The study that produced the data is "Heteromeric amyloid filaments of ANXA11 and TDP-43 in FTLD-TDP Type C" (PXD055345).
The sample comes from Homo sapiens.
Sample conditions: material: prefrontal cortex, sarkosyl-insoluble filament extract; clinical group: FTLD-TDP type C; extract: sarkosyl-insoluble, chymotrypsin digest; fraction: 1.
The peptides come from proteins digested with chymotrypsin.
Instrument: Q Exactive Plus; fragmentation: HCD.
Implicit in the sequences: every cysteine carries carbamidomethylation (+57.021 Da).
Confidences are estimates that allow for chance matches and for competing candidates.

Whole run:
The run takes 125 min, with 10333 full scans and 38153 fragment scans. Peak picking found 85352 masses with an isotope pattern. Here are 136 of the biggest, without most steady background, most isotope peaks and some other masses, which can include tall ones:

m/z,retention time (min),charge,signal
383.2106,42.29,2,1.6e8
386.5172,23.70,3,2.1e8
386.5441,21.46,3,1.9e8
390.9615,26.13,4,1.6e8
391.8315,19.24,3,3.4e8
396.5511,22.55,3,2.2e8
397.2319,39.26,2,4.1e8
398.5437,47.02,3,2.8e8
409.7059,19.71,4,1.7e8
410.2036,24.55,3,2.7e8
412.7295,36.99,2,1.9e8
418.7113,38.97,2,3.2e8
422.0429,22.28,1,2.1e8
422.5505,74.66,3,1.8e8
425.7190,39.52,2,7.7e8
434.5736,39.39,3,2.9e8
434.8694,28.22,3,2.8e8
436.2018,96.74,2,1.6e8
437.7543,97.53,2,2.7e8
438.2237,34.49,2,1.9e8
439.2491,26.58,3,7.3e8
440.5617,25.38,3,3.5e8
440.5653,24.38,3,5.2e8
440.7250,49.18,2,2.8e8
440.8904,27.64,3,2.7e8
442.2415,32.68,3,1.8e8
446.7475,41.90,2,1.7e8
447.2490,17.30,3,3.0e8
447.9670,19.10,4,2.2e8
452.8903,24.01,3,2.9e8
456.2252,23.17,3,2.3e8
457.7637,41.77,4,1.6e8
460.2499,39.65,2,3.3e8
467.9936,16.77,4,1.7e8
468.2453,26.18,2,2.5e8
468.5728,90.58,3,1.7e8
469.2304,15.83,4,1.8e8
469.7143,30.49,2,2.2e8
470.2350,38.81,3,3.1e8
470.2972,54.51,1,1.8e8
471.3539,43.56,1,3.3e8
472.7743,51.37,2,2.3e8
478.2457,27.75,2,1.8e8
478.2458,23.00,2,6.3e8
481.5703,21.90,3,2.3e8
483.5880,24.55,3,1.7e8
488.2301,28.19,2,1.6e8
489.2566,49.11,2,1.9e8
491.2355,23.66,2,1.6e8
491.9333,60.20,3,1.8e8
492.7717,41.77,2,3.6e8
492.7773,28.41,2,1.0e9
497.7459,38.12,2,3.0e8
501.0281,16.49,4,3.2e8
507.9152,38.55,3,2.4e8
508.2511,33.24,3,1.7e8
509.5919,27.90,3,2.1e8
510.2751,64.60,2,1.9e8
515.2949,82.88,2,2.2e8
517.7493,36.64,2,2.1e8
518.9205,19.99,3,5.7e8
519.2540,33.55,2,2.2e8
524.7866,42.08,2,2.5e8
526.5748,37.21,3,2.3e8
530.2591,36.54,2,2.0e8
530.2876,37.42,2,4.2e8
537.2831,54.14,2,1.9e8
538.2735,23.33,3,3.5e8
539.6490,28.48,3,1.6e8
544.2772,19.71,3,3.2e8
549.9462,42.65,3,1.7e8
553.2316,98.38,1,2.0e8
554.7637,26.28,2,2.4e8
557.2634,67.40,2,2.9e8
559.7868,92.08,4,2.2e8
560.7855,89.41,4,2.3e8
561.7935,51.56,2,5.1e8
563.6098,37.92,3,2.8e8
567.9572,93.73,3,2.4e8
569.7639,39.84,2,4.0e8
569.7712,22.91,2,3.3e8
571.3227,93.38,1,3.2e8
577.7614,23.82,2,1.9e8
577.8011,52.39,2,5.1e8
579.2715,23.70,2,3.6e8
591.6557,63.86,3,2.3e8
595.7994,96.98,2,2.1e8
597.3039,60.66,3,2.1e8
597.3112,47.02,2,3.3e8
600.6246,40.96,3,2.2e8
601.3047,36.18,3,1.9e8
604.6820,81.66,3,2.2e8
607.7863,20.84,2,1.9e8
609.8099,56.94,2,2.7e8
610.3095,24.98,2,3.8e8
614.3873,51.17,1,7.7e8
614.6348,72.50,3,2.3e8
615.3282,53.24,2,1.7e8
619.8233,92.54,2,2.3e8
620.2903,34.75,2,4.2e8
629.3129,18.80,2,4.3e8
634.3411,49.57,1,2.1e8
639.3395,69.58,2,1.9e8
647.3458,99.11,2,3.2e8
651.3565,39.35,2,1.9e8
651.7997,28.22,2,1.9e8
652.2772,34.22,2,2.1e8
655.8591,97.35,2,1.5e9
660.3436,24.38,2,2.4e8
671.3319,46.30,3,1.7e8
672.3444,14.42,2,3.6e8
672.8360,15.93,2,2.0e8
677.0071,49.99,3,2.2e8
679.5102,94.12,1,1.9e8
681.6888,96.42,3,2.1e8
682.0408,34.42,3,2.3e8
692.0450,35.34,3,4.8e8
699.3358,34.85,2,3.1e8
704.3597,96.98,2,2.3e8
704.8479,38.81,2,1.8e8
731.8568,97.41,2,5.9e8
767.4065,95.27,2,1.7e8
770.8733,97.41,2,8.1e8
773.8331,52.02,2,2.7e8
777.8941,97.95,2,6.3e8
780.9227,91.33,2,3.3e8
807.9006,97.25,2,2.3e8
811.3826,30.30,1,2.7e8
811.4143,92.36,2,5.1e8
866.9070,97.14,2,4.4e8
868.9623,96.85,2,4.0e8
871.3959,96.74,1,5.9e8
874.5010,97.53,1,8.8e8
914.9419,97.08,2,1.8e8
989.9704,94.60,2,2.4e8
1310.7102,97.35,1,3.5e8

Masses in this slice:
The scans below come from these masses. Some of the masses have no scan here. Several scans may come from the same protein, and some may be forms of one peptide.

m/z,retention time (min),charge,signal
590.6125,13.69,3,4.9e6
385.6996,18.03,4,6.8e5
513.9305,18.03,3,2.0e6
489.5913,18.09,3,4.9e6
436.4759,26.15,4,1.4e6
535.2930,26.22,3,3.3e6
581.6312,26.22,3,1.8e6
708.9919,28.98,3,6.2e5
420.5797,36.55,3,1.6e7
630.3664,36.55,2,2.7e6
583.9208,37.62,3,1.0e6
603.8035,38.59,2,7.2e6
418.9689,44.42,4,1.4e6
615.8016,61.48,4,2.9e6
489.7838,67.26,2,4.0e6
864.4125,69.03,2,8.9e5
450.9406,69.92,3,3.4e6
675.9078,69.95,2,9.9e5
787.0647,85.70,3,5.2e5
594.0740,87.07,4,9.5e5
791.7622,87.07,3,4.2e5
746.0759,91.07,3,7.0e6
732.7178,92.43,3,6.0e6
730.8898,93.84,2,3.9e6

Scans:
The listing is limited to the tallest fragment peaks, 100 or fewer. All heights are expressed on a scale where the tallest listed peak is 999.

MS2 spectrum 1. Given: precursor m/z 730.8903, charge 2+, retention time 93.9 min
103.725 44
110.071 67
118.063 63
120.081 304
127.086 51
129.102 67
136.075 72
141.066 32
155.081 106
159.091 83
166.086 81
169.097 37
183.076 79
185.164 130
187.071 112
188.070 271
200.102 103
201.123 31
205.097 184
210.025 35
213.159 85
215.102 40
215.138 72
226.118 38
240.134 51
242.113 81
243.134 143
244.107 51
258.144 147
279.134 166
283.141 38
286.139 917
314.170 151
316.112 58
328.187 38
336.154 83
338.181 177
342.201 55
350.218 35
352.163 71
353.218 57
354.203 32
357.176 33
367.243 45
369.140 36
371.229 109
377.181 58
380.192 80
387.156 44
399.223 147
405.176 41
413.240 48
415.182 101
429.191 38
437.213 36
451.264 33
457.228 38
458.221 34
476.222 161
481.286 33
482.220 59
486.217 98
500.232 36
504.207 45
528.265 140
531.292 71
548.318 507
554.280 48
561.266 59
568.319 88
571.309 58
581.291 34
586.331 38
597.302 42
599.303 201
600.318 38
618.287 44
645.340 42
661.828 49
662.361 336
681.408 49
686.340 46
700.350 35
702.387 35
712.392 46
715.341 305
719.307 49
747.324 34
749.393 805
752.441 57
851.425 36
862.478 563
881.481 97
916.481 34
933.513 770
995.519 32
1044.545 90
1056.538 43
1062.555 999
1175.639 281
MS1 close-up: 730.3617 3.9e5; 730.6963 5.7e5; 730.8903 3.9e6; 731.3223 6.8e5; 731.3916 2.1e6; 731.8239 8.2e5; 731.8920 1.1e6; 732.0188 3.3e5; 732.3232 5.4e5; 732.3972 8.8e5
Call: ADVIEALSNPIRY
Confidence: high, 99%
Assignments:
* 136.075 = imm. Y
* 185.164 = internal VI-CO
* 187.071 = b2
* 201.123 = internal LS
* 213.159 = internal VI
* 215.102 = internal DV
* 215.138 = internal IE-CO
* 243.134 = internal IE
* 258.144 = a3
* 286.139 = b3
* 314.170 = internal IEA
* 328.187 = internal DVI
* 338.181 = y2
* 342.201 = internal VIE
* 367.243 = internal PIR
* 371.229 = a4
* 399.223 = b4
* 413.240 = internal VIEA
* 451.264 = y3
* 457.228 = internal DVIE
* 481.286 = internal NPIR
* 528.265 = b5
* 531.292 = y4-NH3
* 548.318 = y4
* 571.309 = a6
* 581.291 = b6-H2O
* 599.303 = b6
* 645.340 = y5-NH3
* 662.361 = y5
* 712.392 = b7
* 749.393 = y6
* 862.478 = y7
* 916.481 = y8-NH3
* 933.513 = y8
* 1044.545 = y9-H2O
* 1062.555 = y9
* 1175.639 = y10

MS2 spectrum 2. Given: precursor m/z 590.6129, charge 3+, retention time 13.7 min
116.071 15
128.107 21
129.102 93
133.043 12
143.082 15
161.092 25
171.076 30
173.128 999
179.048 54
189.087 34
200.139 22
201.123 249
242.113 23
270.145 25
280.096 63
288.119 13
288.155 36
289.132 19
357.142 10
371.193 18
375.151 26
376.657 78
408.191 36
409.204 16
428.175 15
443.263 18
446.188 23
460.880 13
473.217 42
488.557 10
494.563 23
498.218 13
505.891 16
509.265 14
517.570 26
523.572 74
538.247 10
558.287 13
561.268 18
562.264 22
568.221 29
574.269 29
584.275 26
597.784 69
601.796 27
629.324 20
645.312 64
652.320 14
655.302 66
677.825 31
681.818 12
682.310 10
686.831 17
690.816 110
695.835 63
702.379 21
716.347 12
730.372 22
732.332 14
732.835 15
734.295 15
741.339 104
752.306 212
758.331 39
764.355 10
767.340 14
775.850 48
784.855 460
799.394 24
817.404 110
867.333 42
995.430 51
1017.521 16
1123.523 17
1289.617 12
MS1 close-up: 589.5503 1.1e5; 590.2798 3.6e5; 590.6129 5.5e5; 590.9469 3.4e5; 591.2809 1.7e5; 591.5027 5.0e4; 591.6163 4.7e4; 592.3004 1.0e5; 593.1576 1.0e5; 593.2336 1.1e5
Call: unknown

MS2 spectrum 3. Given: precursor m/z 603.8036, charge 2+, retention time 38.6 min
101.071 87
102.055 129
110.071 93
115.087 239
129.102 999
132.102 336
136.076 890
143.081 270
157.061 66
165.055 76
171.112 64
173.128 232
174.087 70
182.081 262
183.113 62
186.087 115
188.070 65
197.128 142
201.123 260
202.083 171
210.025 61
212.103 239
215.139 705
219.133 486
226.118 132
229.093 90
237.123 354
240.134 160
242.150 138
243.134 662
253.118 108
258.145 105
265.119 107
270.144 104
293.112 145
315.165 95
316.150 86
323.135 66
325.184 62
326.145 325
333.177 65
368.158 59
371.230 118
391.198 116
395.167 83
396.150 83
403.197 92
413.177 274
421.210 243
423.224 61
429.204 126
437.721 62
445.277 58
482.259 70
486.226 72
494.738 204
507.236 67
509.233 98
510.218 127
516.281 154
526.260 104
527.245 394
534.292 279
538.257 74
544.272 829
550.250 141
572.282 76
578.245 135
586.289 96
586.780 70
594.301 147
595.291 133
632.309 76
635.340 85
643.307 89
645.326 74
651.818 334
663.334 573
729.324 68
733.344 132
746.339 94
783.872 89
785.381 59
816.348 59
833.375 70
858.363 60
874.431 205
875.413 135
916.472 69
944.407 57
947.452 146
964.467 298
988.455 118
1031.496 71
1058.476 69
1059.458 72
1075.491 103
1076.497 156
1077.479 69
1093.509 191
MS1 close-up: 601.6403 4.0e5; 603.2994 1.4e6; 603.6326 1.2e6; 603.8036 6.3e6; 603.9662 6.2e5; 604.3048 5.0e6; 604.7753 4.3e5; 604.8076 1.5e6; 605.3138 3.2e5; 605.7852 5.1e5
Call: IEKYEPNNSL
Confidence: high, 99%
Assignments:
* 102.055 = imm. E
* 132.102 = y1
* 136.076 = imm. Y
* 174.087 = internal NS-CO
* 201.123 = y2-H2O
* 202.083 = internal NS
* 212.103 = internal PN
* 215.139 = a2
* 219.133 = y2
* 229.093 = internal NN
* 240.134 = internal EK-H2O
* 243.134 = b2
* 258.145 = internal EK
* 265.119 = internal YE-CO
* 293.112 = internal YE
* 315.165 = y3-H2O
* 316.150 = y3-NH3
* 326.145 = internal PNN
* 333.177 = y3
* 371.230 = b3
* 403.197 = internal EKY-H2O
* 413.177 = internal PNNS
* 421.210 = internal EKY
* 429.204 = y4-H2O
* 437.721 = b7^2
* 486.226 = b8-NH3^2
* 494.738 = b8^2
* 516.281 = b4-H2O
* 526.260 = y5-H2O
* 527.245 = y5-NH3
* 534.292 = b4
* 538.257 = b9^2
* 544.272 = y5
* 550.250 = internal EKYE
* 595.291 = p-NH3^2
* 635.340 = a5
* 645.326 = b5-H2O
* 663.334 = b5
* 874.431 = b7
* 947.452 = y8-NH3
* 964.467 = y8
* 1058.476 = b9-NH3
* 1075.491 = b9
* 1076.497 = y9-NH3
* 1093.509 = y9

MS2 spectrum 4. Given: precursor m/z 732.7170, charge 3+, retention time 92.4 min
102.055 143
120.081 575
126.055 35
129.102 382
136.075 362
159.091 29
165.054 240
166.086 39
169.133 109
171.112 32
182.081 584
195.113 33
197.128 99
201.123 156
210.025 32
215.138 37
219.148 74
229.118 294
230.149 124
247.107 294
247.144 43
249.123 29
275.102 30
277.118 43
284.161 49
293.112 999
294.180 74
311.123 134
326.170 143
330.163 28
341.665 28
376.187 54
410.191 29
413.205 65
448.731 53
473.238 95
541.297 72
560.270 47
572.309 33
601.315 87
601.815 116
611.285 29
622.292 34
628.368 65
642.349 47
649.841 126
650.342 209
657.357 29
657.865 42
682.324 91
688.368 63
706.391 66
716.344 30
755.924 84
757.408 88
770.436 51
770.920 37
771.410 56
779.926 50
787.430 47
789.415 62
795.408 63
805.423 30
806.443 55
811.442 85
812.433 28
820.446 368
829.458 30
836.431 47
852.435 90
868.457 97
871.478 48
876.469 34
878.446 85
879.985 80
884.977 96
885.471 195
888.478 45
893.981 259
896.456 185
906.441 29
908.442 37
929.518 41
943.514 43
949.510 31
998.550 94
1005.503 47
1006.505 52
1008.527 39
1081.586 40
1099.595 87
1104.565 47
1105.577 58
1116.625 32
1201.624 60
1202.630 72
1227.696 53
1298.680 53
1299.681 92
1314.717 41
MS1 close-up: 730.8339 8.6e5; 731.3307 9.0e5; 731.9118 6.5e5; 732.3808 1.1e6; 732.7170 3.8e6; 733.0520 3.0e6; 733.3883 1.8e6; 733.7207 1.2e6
Call: VETKGLEQLTKSPVEFVEY
Confidence: high, 99%
Assignments:
* 102.055 = imm. E
* 120.081 = imm. F
* 136.075 = imm. Y
* 169.133 = internal PV-CO
* 171.112 = internal GL
* 182.081 = y1
* 197.128 = internal PV
* 201.123 = a2
* 215.138 = internal LT
* 219.148 = internal FV-CO
* 229.118 = b2
* 230.149 = internal TK
* 247.144 = internal FV
* 249.123 = internal EF-CO
* 277.118 = internal EF
* 284.161 = internal SPV
* 293.112 = y2-H2O
* 311.123 = y2
* 326.170 = internal PVE
* 330.163 = b3
* 376.187 = internal VEF
* 410.191 = y3
* 413.205 = internal SPVE
* 473.238 = internal PVEF
* 541.297 = b10-H2O^2
* 572.309 = internal PVEFV
* 628.368 = b6
* 657.865 = b12^2
* 706.391 = b13^2
* 755.924 = b14^2
* 757.408 = b7
* 811.442 = b15-H2O^2
* 820.446 = b15^2
* 884.977 = b16-H2O^2
* 885.471 = b8
* 893.981 = b16^2
* 943.514 = b17^2
* 998.550 = b9
* 1081.586 = b10-H2O
* 1099.595 = b10
* 1227.696 = b11
* 1314.717 = b12

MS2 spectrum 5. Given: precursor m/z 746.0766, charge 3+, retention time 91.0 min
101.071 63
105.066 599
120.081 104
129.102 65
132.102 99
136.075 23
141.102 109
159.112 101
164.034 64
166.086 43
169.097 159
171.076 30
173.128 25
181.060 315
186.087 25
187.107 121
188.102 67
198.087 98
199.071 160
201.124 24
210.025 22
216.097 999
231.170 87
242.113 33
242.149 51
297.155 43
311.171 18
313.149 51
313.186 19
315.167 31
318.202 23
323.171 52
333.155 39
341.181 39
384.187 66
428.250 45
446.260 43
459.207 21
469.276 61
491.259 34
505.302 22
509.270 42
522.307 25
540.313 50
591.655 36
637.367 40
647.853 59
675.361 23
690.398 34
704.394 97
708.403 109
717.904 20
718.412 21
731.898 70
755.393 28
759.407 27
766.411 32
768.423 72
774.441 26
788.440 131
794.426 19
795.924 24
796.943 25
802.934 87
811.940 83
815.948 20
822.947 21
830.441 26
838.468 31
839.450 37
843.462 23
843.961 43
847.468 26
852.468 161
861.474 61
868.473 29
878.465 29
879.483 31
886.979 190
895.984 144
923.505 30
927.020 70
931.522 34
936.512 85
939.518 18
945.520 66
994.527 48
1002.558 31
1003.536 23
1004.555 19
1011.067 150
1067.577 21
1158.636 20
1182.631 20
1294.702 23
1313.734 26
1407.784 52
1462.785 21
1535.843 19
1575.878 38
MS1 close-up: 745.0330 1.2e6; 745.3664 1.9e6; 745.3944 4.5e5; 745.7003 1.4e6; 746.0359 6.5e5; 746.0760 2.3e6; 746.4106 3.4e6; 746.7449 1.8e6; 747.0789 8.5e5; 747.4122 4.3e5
Call: SQPAPGSVKAPAKTEDLIQSVL
Confidence: fairly high, 90%
Assignments:
* 101.071 = imm. Q
* 132.102 = y1
* 188.102 = a2
* 198.087 = b2-H2O
* 199.071 = b2-NH3
* 216.097 = b2
* 231.170 = y2
* 242.113 = internal PGS
* 297.155 = internal QPA
* 313.149 = b3
* 315.167 = internal QSV
* 318.202 = y3
* 323.171 = internal PAPG
* 341.181 = internal PGSV
* 384.187 = b4
* 428.250 = y4-H2O
* 446.260 = y4
* 459.207 = internal TEDL
* 469.276 = internal PGSVK
* 509.270 = internal PAPGSV
* 540.313 = internal PGSVKA
* 830.441 = b17-H2O^2
* 839.450 = b17^2
* 886.979 = b18-H2O^2
* 895.984 = b18^2
* 927.020 = y18^2
* 994.527 = b20-H2O^2
* 1002.558 = y20-NH3^2
* 1003.536 = b20^2
* 1011.067 = y20^2
* 1313.734 = y12

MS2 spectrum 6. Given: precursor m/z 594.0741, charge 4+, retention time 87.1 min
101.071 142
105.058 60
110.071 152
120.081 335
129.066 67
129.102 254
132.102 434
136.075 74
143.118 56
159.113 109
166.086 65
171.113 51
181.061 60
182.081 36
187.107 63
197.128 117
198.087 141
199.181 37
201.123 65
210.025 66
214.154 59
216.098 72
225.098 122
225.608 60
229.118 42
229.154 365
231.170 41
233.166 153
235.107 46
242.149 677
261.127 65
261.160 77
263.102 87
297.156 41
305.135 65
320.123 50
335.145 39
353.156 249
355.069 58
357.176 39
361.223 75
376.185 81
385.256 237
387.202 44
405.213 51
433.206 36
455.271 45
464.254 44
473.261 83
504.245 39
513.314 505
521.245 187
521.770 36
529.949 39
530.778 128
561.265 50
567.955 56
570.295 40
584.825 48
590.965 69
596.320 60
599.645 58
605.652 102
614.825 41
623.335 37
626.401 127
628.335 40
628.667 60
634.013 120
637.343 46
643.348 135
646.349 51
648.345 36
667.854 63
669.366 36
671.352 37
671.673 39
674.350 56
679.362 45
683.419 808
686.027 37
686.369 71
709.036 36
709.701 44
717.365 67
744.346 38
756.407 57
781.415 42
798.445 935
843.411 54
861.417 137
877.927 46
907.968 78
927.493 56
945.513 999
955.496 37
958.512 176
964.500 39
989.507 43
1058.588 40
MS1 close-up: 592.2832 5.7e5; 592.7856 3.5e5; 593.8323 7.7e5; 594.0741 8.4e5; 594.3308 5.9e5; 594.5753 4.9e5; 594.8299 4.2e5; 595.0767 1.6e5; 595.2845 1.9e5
Relative to scan 5, the neutral mass is about 137.06 Da heavier. The peaks in common include scan 5's y1 and y2. Moved by the same mass, divided by the ion's charge: scan 5's b2 to 353.156 (b3 here), b4 to 521.245 (b5 here), b17^2 to 907.968 (b18^2 here).
Call: HSQPAPGSVKAPAKTEDLIQSVL
Confidence: high, 99%
Assignments:
* 101.071 = imm. Q
* 110.071 = imm. H
* 132.102 = y1
* 225.098 = b2
* 225.608 = b4^2
* 231.170 = y2
* 261.127 = b5^2
* 297.156 = internal QPA
* 335.145 = b3-H2O
* 353.156 = b3
* 521.245 = b5
* 521.770 = b11-H2O^2
* 530.778 = b11^2
* 567.955 = b17^3
* 570.295 = b12-H2O^2
* 605.652 = b18^3
* 614.825 = b13^2
* 643.348 = b19^3
* 686.027 = b20^3
* 744.346 = b8-H2O
* 843.411 = b9-H2O
* 861.417 = b9
* 907.968 = b18^2
* 989.507 = b10

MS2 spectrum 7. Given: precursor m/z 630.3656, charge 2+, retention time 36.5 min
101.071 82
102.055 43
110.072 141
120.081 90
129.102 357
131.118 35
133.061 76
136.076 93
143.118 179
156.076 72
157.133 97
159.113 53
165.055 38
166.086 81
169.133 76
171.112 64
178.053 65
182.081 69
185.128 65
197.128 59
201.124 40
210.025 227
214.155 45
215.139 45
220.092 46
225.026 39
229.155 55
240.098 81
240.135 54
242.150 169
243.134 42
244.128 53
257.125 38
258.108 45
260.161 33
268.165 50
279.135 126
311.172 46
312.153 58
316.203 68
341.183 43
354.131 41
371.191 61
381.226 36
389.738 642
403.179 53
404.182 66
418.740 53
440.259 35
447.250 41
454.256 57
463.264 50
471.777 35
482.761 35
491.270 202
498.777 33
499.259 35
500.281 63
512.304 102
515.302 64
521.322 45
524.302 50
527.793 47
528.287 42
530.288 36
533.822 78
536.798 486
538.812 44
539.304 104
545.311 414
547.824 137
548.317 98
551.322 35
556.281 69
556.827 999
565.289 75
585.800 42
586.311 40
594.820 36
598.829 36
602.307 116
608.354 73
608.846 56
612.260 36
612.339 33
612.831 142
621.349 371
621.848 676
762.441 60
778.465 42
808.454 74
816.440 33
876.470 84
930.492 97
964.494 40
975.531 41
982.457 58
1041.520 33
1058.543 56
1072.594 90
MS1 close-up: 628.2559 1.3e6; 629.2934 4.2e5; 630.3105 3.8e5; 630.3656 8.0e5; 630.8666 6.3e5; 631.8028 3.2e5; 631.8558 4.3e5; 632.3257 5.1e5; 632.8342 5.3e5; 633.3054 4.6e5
Call: GLPVDTRRKAF
Confidence: fairly high, 95%
Assignments:
* 120.081 = imm. F
* 143.118 = a2
* 166.086 = y1
* 171.112 = b2
* 268.165 = b3
* 312.153 = internal PVD
* 381.226 = y6-NH3^2
* 389.738 = y6^2
* 447.250 = y7^2
* 512.304 = b9^2
* 521.322 = y4
* 536.798 = y9-NH3^2
* 545.311 = y9^2
* 547.824 = b10^2
* 621.848 = p-NH3^2
* 778.465 = y6
* 876.470 = y7-NH3
* 975.531 = y8-NH3
* 1072.594 = y9-NH3

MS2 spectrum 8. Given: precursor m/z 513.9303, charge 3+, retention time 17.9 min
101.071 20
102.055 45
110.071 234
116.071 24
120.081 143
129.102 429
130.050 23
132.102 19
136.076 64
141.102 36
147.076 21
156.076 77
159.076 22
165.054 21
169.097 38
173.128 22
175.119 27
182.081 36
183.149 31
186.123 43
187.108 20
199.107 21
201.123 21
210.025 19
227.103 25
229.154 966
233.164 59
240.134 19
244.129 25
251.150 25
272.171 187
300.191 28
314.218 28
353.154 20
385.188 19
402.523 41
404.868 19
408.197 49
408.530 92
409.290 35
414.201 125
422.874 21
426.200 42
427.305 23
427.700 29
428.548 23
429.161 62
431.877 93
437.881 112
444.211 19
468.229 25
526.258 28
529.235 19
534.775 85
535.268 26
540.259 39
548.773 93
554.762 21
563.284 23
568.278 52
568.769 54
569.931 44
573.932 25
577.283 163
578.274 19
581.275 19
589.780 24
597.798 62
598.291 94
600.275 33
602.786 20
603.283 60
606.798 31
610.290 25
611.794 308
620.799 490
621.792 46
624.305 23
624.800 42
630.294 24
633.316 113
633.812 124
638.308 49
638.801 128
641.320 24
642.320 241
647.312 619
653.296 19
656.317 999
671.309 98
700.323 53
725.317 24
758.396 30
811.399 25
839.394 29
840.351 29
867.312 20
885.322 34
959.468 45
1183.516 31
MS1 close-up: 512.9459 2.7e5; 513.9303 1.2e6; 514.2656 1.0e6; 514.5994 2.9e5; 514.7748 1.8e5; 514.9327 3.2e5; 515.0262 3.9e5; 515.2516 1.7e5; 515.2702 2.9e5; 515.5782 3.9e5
Call: KGKISEDSNHGSAPL
Confidence: high, 99%
Assignments:
* 102.055 = imm. E
* 110.071 = imm. H
* 132.102 = y1
* 159.076 = internal SA
* 169.097 = b2-NH3
* 173.128 = internal IS-CO
* 186.123 = b2
* 201.123 = internal IS
* 229.154 = y2
* 300.191 = y3
* 314.218 = b3
* 353.154 = internal HGSA
* 409.290 = b4-H2O
* 427.305 = b4
* 540.259 = b10-NH3^2
* 548.773 = b10^2
* 568.278 = b11-H2O^2
* 568.769 = b11-NH3^2
* 577.283 = b11^2
* 611.794 = b12-H2O^2
* 620.799 = b12^2
* 647.312 = b13-H2O^2
* 656.317 = b13^2
* 758.396 = b7

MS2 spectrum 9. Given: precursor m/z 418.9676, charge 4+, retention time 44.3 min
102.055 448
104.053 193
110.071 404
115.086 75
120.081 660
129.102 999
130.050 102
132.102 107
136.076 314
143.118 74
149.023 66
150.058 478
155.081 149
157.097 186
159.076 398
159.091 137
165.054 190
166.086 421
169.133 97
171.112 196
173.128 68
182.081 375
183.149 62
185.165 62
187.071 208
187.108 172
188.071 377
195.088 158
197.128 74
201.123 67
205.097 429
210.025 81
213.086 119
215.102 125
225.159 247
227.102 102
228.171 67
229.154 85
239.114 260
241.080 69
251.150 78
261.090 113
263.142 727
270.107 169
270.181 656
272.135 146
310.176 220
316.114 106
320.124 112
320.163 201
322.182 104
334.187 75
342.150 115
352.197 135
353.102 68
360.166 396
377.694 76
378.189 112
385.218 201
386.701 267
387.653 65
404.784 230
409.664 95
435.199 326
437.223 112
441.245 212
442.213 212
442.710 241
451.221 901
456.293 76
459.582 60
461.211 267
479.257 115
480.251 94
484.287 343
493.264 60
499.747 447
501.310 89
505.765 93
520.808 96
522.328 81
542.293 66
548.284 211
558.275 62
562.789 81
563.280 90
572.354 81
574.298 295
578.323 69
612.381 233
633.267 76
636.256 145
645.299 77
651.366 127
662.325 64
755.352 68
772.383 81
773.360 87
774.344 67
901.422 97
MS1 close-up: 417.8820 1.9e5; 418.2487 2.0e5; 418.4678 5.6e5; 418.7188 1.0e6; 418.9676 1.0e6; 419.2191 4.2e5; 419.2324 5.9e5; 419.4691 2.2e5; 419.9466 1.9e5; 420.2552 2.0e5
Call: KGRTAEEEPVITHGF as its M+2 isotope
Confidence: high, 99%
Assignments:
* 102.055 = imm. E
* 110.071 = imm. H
* 120.081 = imm. F
* 166.086 = y1
* 205.097 = y2-H2O
* 322.182 = b6^2
* 334.187 = internal ITH-H2O
* 352.197 = internal ITH
* 360.166 = y3
* 377.694 = b7-H2O^2
* 378.189 = b7-NH3^2
* 386.701 = b7^2
* 442.213 = b8-H2O^2
* 442.710 = b8-NH3^2
* 451.221 = b8^2
* 461.211 = y4
* 499.747 = b9^2
* 574.298 = y5
* 772.383 = b7
* 901.422 = b8

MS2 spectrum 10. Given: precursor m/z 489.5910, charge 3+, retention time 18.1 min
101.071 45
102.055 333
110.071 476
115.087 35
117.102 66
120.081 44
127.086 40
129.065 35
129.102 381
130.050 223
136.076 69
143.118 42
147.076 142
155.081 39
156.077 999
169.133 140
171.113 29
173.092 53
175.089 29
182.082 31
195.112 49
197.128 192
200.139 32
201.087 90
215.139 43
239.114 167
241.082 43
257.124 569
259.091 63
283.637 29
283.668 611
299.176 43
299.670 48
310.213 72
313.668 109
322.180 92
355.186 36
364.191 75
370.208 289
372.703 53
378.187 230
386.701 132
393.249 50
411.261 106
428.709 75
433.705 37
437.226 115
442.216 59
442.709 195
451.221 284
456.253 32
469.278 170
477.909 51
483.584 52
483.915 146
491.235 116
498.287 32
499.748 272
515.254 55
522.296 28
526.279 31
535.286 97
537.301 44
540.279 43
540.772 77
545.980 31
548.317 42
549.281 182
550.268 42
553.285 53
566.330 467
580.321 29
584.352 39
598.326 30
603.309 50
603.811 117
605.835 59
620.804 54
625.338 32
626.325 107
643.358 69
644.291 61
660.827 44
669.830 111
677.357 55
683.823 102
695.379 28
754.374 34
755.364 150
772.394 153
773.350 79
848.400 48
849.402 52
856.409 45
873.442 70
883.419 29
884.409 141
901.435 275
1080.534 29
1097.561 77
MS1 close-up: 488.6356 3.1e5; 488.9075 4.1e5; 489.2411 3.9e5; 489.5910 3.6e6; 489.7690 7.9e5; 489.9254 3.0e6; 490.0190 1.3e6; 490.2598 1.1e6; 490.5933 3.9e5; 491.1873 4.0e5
Call: KGRTAEEEPVITH
Confidence: high, 99%
Assignments:
* 102.055 = imm. E
* 110.071 = imm. H
* 129.065 = y2^2
* 155.081 = internal TA-H2O
* 156.077 = y1
* 169.133 = internal PV-CO
* 173.092 = internal TA
* 197.128 = internal PV
* 201.087 = internal AE
* 215.139 = internal IT
* 239.114 = y2-H2O
* 241.082 = internal EE-H2O
* 257.124 = y2
* 259.091 = internal EE
* 283.668 = y5^2
* 310.213 = internal PVI
* 313.668 = b6-NH3^2
* 322.180 = b6^2
* 370.208 = y3
* 378.187 = b7-NH3^2
* 386.701 = b7^2
* 411.261 = internal PVIT
* 442.216 = b8-H2O^2
* 442.709 = b8-NH3^2
* 451.221 = b8^2
* 469.278 = y4
* 483.584 = p-H2O^3
* 483.915 = p-NH3^3
* 491.235 = b9-NH3^2
* 499.748 = b9^2
* 540.279 = b10-H2O^2
* 540.772 = b10-NH3^2
* 548.317 = y5-H2O
* 549.281 = b10^2
* 566.330 = y5
* 625.338 = b6-H2O
* 626.325 = b6-NH3
* 643.358 = b6
* 660.827 = y12-H2O^2
* 669.830 = y12^2
* 677.357 = y6-H2O
* 695.379 = y6
* 754.374 = b7-H2O
* 755.364 = b7-NH3
* 772.394 = b7
* 873.442 = a8
* 883.419 = b8-H2O
* 884.409 = b8-NH3
* 901.435 = b8
* 1080.534 = b10-NH3
* 1097.561 = b10

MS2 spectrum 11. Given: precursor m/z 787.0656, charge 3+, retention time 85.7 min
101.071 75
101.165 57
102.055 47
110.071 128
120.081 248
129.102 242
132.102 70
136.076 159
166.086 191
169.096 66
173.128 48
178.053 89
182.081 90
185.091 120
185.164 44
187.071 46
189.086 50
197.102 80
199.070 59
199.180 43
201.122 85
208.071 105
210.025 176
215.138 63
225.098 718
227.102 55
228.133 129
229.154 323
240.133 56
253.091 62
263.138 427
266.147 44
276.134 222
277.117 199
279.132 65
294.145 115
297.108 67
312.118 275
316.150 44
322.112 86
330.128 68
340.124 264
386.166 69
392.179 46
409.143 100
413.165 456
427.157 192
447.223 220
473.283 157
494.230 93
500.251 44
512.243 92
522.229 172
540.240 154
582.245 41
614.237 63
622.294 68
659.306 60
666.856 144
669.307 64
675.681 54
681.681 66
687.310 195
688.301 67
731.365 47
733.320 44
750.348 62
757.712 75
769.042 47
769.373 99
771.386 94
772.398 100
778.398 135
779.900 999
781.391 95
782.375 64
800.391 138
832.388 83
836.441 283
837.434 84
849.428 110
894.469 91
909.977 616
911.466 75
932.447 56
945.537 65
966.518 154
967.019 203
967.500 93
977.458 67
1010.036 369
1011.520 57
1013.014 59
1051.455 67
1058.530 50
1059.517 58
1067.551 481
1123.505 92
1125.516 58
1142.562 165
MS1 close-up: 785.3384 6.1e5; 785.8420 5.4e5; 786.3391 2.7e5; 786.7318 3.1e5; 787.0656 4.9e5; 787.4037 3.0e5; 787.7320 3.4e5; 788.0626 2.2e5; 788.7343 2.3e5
Call: SHDSIFIPESGQDATRPVRVF as its M+1 isotope
Confidence: high, 99%
Assignments:
* 101.071 = imm. Q
* 102.055 = imm. E
* 110.071 = imm. H
* 120.081 = imm. F
* 166.086 = y1
* 173.128 = internal SI-CO
* 187.071 = internal DA
* 197.102 = a2
* 201.122 = internal SI
* 225.098 = b2
* 227.102 = internal PE
* 253.091 = internal HD
* 316.150 = internal DSI
* 322.112 = b3-H2O
* 340.124 = b3
* 409.143 = b4-H2O
* 427.157 = b4
* 473.283 = y8^2
* 512.243 = a5
* 522.229 = b5-H2O
* 540.240 = b5
* 614.237 = internal PESGQD
* 666.856 = y12^2
* 687.310 = b6
* 771.386 = y14-NH3^2
* 772.398 = a7
* 779.900 = y14^2
* 782.375 = b7-H2O
* 800.391 = b7
* 836.441 = y15^2
* 909.977 = y16^2
* 966.518 = y17^2
* 967.019 = y17^2 iso1
* 1010.036 = y18^2
* 1067.551 = y19^2

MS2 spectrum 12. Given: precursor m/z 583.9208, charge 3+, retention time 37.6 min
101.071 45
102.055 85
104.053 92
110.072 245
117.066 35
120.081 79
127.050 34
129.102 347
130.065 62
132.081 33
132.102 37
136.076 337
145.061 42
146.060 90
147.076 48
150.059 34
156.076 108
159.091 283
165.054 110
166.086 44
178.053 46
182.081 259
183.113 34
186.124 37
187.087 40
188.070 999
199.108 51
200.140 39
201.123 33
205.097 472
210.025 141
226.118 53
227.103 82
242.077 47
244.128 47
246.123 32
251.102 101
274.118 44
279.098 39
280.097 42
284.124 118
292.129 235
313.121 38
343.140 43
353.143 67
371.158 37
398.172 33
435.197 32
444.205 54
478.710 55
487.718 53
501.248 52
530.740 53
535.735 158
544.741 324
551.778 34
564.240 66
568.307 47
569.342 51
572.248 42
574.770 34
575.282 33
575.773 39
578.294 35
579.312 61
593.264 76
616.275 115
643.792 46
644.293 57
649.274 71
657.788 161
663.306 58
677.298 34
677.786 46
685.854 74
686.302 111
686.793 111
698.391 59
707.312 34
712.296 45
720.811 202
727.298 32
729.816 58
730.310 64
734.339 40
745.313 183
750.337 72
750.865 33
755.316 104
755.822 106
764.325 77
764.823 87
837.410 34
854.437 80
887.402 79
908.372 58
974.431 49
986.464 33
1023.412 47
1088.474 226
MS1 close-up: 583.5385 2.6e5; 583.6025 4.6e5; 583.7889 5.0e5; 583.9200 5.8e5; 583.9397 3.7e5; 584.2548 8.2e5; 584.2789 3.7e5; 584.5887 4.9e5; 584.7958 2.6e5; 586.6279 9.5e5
Call: YREDVSHSNPEGSSW
Confidence: high, 99%
Assignments:
* 102.055 = imm. E
* 110.072 = imm. H
* 117.066 = internal GS-CO
* 127.050 = internal GS-H2O
* 136.076 = imm. Y
* 145.061 = internal GS
* 159.091 = imm. W
* 187.087 = y1-H2O
* 199.108 = internal PE-CO
* 205.097 = y1
* 227.103 = internal PE
* 274.118 = y2-H2O
* 284.124 = internal PEG
* 292.129 = y2
* 371.158 = internal PEGS
* 435.197 = b7-H2O^2
* 444.205 = b7^2
* 478.710 = b8-H2O^2
* 487.718 = b8^2
* 535.735 = b9-H2O^2
* 544.741 = b9^2
* 564.240 = b4
* 593.264 = b10^2
* 649.274 = b11-NH3^2
* 657.788 = b11^2
* 663.306 = b5
* 677.298 = b12-H2O^2
* 677.786 = b12-NH3^2
* 686.302 = b12^2
* 720.811 = b13-H2O^2
* 729.816 = b13^2
* 750.337 = b6
* 764.325 = b14-H2O^2
* 764.823 = b14-NH3^2
* 887.402 = b7
* 974.431 = b8
* 1088.474 = b9

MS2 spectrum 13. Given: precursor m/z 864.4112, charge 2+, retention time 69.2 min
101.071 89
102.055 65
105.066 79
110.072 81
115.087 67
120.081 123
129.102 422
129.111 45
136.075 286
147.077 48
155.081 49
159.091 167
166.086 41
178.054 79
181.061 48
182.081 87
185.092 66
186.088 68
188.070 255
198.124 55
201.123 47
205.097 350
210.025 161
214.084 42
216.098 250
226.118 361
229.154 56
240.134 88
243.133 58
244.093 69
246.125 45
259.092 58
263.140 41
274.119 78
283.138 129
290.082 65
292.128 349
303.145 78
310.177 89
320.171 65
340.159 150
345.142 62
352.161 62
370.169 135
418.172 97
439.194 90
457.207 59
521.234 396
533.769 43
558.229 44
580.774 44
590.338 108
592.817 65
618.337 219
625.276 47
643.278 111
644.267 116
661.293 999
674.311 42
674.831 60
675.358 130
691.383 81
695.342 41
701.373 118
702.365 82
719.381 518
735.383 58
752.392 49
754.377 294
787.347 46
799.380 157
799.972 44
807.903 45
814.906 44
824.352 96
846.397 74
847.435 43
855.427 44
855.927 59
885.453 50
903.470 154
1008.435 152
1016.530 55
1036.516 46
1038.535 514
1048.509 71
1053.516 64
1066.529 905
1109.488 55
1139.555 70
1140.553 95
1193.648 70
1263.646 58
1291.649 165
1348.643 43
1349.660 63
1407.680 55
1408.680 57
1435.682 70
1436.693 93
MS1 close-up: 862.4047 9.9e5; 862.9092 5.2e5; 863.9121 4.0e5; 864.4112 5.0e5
Call: YRQGITPSYPQGSSW as its M+1 isotope
Confidence: high, 99%
Assignments:
* 101.071 = imm. Q
* 136.075 = imm. Y
* 159.091 = imm. W
* 185.092 = internal PS
* 186.088 = internal QG
* 198.124 = internal PQ-CO
* 205.097 = y1
* 226.118 = internal PQ
* 274.119 = y2-H2O
* 283.138 = internal PQG
* 292.128 = y2
* 303.145 = b2-NH3
* 320.171 = b2
* 370.169 = internal PQGS
* 418.172 = y4-H2O
* 533.769 = b9^2
* 590.338 = a5
* 618.337 = b5
* 643.278 = y6-H2O
* 644.267 = y6-NH3
* 661.293 = y6
* 674.831 = b12^2
* 691.383 = a6
* 701.373 = b6-H2O
* 702.365 = b6-NH3
* 719.381 = b6
* 824.352 = y7
* 885.453 = b8-H2O
* 903.470 = b8
* 1008.435 = y9
* 1038.535 = a9
* 1048.509 = b9-H2O
* 1066.529 = b9
* 1109.488 = y10
* 1263.646 = a11
* 1291.649 = b11
* 1348.643 = b12
* 1407.680 = y13
* 1408.680 = y13 iso1
* 1435.682 = b13
* 1436.693 = b13 iso1

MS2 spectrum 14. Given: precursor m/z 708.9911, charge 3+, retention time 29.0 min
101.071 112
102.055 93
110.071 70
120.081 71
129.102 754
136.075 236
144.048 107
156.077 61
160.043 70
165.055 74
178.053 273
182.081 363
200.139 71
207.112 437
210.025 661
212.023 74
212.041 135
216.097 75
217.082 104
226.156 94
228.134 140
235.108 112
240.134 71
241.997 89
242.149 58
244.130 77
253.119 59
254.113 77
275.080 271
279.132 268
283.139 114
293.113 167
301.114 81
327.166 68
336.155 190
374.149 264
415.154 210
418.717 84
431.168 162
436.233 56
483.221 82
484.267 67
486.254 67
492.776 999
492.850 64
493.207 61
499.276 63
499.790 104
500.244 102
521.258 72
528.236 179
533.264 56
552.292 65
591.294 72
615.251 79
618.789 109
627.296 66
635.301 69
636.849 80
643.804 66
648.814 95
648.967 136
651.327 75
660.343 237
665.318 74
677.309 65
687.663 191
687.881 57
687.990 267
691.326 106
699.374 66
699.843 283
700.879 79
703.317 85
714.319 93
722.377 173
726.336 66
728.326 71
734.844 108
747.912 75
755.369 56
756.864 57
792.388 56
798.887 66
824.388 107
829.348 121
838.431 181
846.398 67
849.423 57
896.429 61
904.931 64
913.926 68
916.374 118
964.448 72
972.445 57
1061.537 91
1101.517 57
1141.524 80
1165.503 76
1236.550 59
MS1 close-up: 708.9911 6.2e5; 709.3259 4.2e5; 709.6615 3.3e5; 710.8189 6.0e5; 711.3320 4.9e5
Call: SFENHVDSPKQQAKM(ox)AEY
Confidence: high, 99%
Assignments:
* 101.071 = imm. Q
* 102.055 = imm. E
* 110.071 = imm. H
* 120.081 = imm. F
* 136.075 = imm. Y
* 182.081 = y1
* 207.112 = a2
* 235.108 = b2
* 293.113 = y2-H2O
* 336.155 = a3
* 615.251 = b5
* 635.301 = b11^2
* 648.814 = y11^2
* 687.663 = p-CH4SO^3
* 703.317 = p-NH3^3
* 714.319 = b6
* 726.336 = b13-NH3^2
* 728.326 = y6
* 734.844 = b13^2
* 792.388 = y7-CH4SO
* 798.887 = b14^2
* 824.388 = y14^2
* 829.348 = b7
* 916.374 = b8
* 972.445 = b17^2
* 1141.524 = b10

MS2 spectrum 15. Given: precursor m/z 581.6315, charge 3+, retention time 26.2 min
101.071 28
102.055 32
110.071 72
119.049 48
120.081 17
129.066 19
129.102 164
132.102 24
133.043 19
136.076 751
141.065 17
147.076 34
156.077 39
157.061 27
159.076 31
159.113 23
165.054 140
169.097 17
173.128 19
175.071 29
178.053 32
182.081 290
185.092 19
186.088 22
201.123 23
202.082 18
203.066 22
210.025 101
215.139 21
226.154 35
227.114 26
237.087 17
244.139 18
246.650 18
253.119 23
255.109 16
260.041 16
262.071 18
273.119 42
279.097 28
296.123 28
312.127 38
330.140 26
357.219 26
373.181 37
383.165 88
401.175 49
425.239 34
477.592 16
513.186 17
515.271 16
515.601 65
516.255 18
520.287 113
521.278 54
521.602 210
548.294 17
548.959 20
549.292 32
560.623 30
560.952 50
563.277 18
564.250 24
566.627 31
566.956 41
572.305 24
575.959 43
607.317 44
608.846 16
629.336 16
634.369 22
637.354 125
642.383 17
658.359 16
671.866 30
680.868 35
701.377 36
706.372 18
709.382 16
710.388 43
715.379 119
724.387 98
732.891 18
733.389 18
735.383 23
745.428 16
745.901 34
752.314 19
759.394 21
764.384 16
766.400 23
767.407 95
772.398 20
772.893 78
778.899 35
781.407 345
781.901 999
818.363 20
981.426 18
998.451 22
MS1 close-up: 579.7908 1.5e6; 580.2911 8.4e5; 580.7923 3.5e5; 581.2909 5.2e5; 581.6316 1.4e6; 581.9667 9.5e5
Call: SRIYPKGTRVDSSNY
Confidence: high, 99%
Assignments:
* 136.076 = imm. Y
* 182.081 = y1
* 227.114 = b2-NH3
* 244.139 = b2
* 279.097 = y2-NH3
* 296.123 = y2
* 357.219 = b3
* 520.287 = b4
* 575.959 = p-NH3^3
* 637.354 = b11^2
* 671.866 = b12-H2O^2
* 680.868 = b12^2
* 715.379 = b13-H2O^2
* 724.387 = b13^2
* 745.428 = b6
* 772.398 = b14-H2O^2
* 772.893 = b14-NH3^2
* 781.407 = b14^2
* 981.426 = y9-NH3
* 998.451 = y9

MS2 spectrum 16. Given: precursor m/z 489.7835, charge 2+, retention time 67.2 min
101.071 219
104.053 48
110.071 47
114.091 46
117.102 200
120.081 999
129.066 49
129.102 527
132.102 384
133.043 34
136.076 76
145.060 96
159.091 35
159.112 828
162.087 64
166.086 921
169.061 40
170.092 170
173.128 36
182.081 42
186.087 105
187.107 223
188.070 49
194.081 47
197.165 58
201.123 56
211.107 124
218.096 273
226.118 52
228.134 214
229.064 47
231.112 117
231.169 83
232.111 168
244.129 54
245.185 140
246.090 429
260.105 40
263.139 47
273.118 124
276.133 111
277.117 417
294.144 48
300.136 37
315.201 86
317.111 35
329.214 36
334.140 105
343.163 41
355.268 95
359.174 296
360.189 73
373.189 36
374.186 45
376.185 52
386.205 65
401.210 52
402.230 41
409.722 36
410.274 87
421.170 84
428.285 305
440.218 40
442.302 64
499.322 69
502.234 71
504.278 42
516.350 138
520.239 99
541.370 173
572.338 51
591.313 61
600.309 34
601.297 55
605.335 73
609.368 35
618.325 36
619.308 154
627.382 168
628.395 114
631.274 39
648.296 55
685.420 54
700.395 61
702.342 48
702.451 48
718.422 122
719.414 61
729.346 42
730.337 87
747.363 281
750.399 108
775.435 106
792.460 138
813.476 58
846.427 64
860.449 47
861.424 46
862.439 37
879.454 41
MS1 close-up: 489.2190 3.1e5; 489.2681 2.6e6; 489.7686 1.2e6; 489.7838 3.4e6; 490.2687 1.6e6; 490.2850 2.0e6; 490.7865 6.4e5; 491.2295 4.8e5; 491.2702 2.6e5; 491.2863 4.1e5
Call: SVKIISGQF
Confidence: high, 99%
Assignments:
* 101.071 = imm. Q
* 120.081 = imm. F
* 159.112 = a2
* 166.086 = y1
* 187.107 = b2
* 273.118 = internal SGQ
* 276.133 = y2-H2O
* 277.117 = y2-NH3
* 294.144 = y2
* 315.201 = b3
* 334.140 = y3-NH3
* 355.268 = internal KII
* 386.205 = internal ISGQ
* 410.274 = b4-H2O
* 421.170 = y4-NH3
* 428.285 = b4
* 442.302 = internal KIIS
* 541.370 = b5
* 628.395 = b6
* 685.420 = b7
* 775.435 = y7-NH3
* 792.460 = y7
* 813.476 = b8

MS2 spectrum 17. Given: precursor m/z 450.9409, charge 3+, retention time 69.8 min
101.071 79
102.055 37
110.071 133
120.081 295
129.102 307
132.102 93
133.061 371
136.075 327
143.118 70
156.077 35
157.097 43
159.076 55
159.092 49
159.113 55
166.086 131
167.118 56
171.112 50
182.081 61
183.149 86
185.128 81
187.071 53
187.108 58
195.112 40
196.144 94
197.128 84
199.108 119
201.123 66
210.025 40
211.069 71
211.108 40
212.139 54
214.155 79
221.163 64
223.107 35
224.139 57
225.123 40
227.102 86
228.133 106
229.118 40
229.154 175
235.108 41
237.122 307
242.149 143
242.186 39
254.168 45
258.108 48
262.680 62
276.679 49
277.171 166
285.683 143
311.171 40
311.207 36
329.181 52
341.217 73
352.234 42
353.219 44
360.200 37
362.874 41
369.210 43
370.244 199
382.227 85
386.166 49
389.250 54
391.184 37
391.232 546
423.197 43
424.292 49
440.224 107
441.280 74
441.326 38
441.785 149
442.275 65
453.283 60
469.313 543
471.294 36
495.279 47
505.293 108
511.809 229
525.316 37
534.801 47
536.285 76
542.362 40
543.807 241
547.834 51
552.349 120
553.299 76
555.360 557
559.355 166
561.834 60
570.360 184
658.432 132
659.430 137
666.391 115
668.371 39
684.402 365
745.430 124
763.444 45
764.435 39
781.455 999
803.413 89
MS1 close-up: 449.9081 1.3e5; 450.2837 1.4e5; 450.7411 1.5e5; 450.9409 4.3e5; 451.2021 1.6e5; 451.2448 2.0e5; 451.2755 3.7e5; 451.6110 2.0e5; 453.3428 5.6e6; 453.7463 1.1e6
Call: KLQVTPEGRIPL
Confidence: high, 99%
Assignments:
* 101.071 = imm. Q
* 102.055 = imm. E
* 132.102 = y1
* 159.076 = internal EG-CO
* 171.112 = internal TP-CO
* 187.071 = internal EG
* 199.108 = internal TP
* 201.123 = internal VT
* 214.155 = internal LQ-CO
* 227.102 = internal PE
* 228.133 = internal QV
* 229.154 = y2
* 242.149 = internal LQ
* 242.186 = b2
* 276.679 = b5-H2O^2
* 277.171 = b5-NH3^2
* 285.683 = b5^2
* 311.171 = internal QVT-H2O
* 329.181 = internal QVT
* 341.217 = internal LQV
* 352.234 = b3-H2O
* 353.219 = b3-NH3
* 370.244 = b3
* 382.227 = y7-H2O^2
* 391.232 = y7^2
* 440.224 = internal PEGR
* 469.313 = b4
* 505.293 = b9^2
* 542.362 = a5
* 552.349 = b5-H2O
* 555.360 = y5
* 561.834 = b10^2
* 570.360 = b5
* 666.391 = y6-H2O
* 684.402 = y6
* 763.444 = y7-H2O
* 764.435 = y7-NH3
* 781.455 = y7

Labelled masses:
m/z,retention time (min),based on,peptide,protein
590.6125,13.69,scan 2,unknown,-
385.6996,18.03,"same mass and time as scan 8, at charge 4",KGKISEDSNHGSAPL,PLCB1
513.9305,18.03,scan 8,KGKISEDSNHGSAPL,PLCB1
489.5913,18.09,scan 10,KGRTAEEEPVITH,PLCB1
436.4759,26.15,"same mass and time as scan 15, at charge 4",SRIYPKGTRVDSSNY,PLCB1 (or a close relative)
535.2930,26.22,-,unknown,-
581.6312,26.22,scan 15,SRIYPKGTRVDSSNY,PLCB1 (or a close relative)
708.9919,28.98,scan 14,SFENHVDSPKQQAKM(ox)AEY,PLCB1
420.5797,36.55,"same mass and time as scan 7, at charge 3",GLPVDTRRKAF,PLCB1
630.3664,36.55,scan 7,GLPVDTRRKAF,PLCB1
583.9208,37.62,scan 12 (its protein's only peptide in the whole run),YREDVSHSNPEGSSW,TECPR1 (rests on one peptide)
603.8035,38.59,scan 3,IEKYEPNNSL,PLCB1
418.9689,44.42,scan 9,KGRTAEEEPVITHGF as its M+2 isotope,PLCB1
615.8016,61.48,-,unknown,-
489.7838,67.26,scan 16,SVKIISGQF,PLCB1
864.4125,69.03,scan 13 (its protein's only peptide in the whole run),YRQGITPSYPQGSSW as its M+1 isotope,TECPR1 (rests on one peptide)
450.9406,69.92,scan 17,KLQVTPEGRIPL,PLCB1
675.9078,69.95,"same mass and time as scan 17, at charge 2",KLQVTPEGRIPL,PLCB1
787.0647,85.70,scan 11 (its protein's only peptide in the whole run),SHDSIFIPESGQDATRPVRVF as its M+1 isotope,CRACDL (rests on one peptide)
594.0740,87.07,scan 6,HSQPAPGSVKAPAKTEDLIQSVL,PLCB1
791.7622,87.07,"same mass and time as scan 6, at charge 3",HSQPAPGSVKAPAKTEDLIQSVL,PLCB1
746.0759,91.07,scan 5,SQPAPGSVKAPAKTEDLIQSVL,PLCB1
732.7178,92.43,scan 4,VETKGLEQLTKSPVEFVEY,PLCB1
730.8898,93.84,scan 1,ADVIEALSNPIRY,PLCB1

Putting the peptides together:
- Scans 1, 3, 4, 5, 6, 7, 8, 9, 10, 14, 15, 16 and 17: 13 peptides of 1-phosphatidylinositol 4,5-bisphosphate phosphodiesterase beta-1 (PLCB1, Q9NQ66). These scans cover residues 160-171, 275-284, 366-380, 410-427, 571-589, 595-609, 679-687, 703-713, 804-816, 880-902 and 1170-1184 of its 1216 residues. 1 of the peptides could also come from a close relative.
- Scans 12 and 13: 2 peptides of Tectonin beta-propeller repeat-containing protein 1 (TECPR1, Q7Z6L1). These scans cover residues 222-236 and 1057-1071 of its 1165 residues.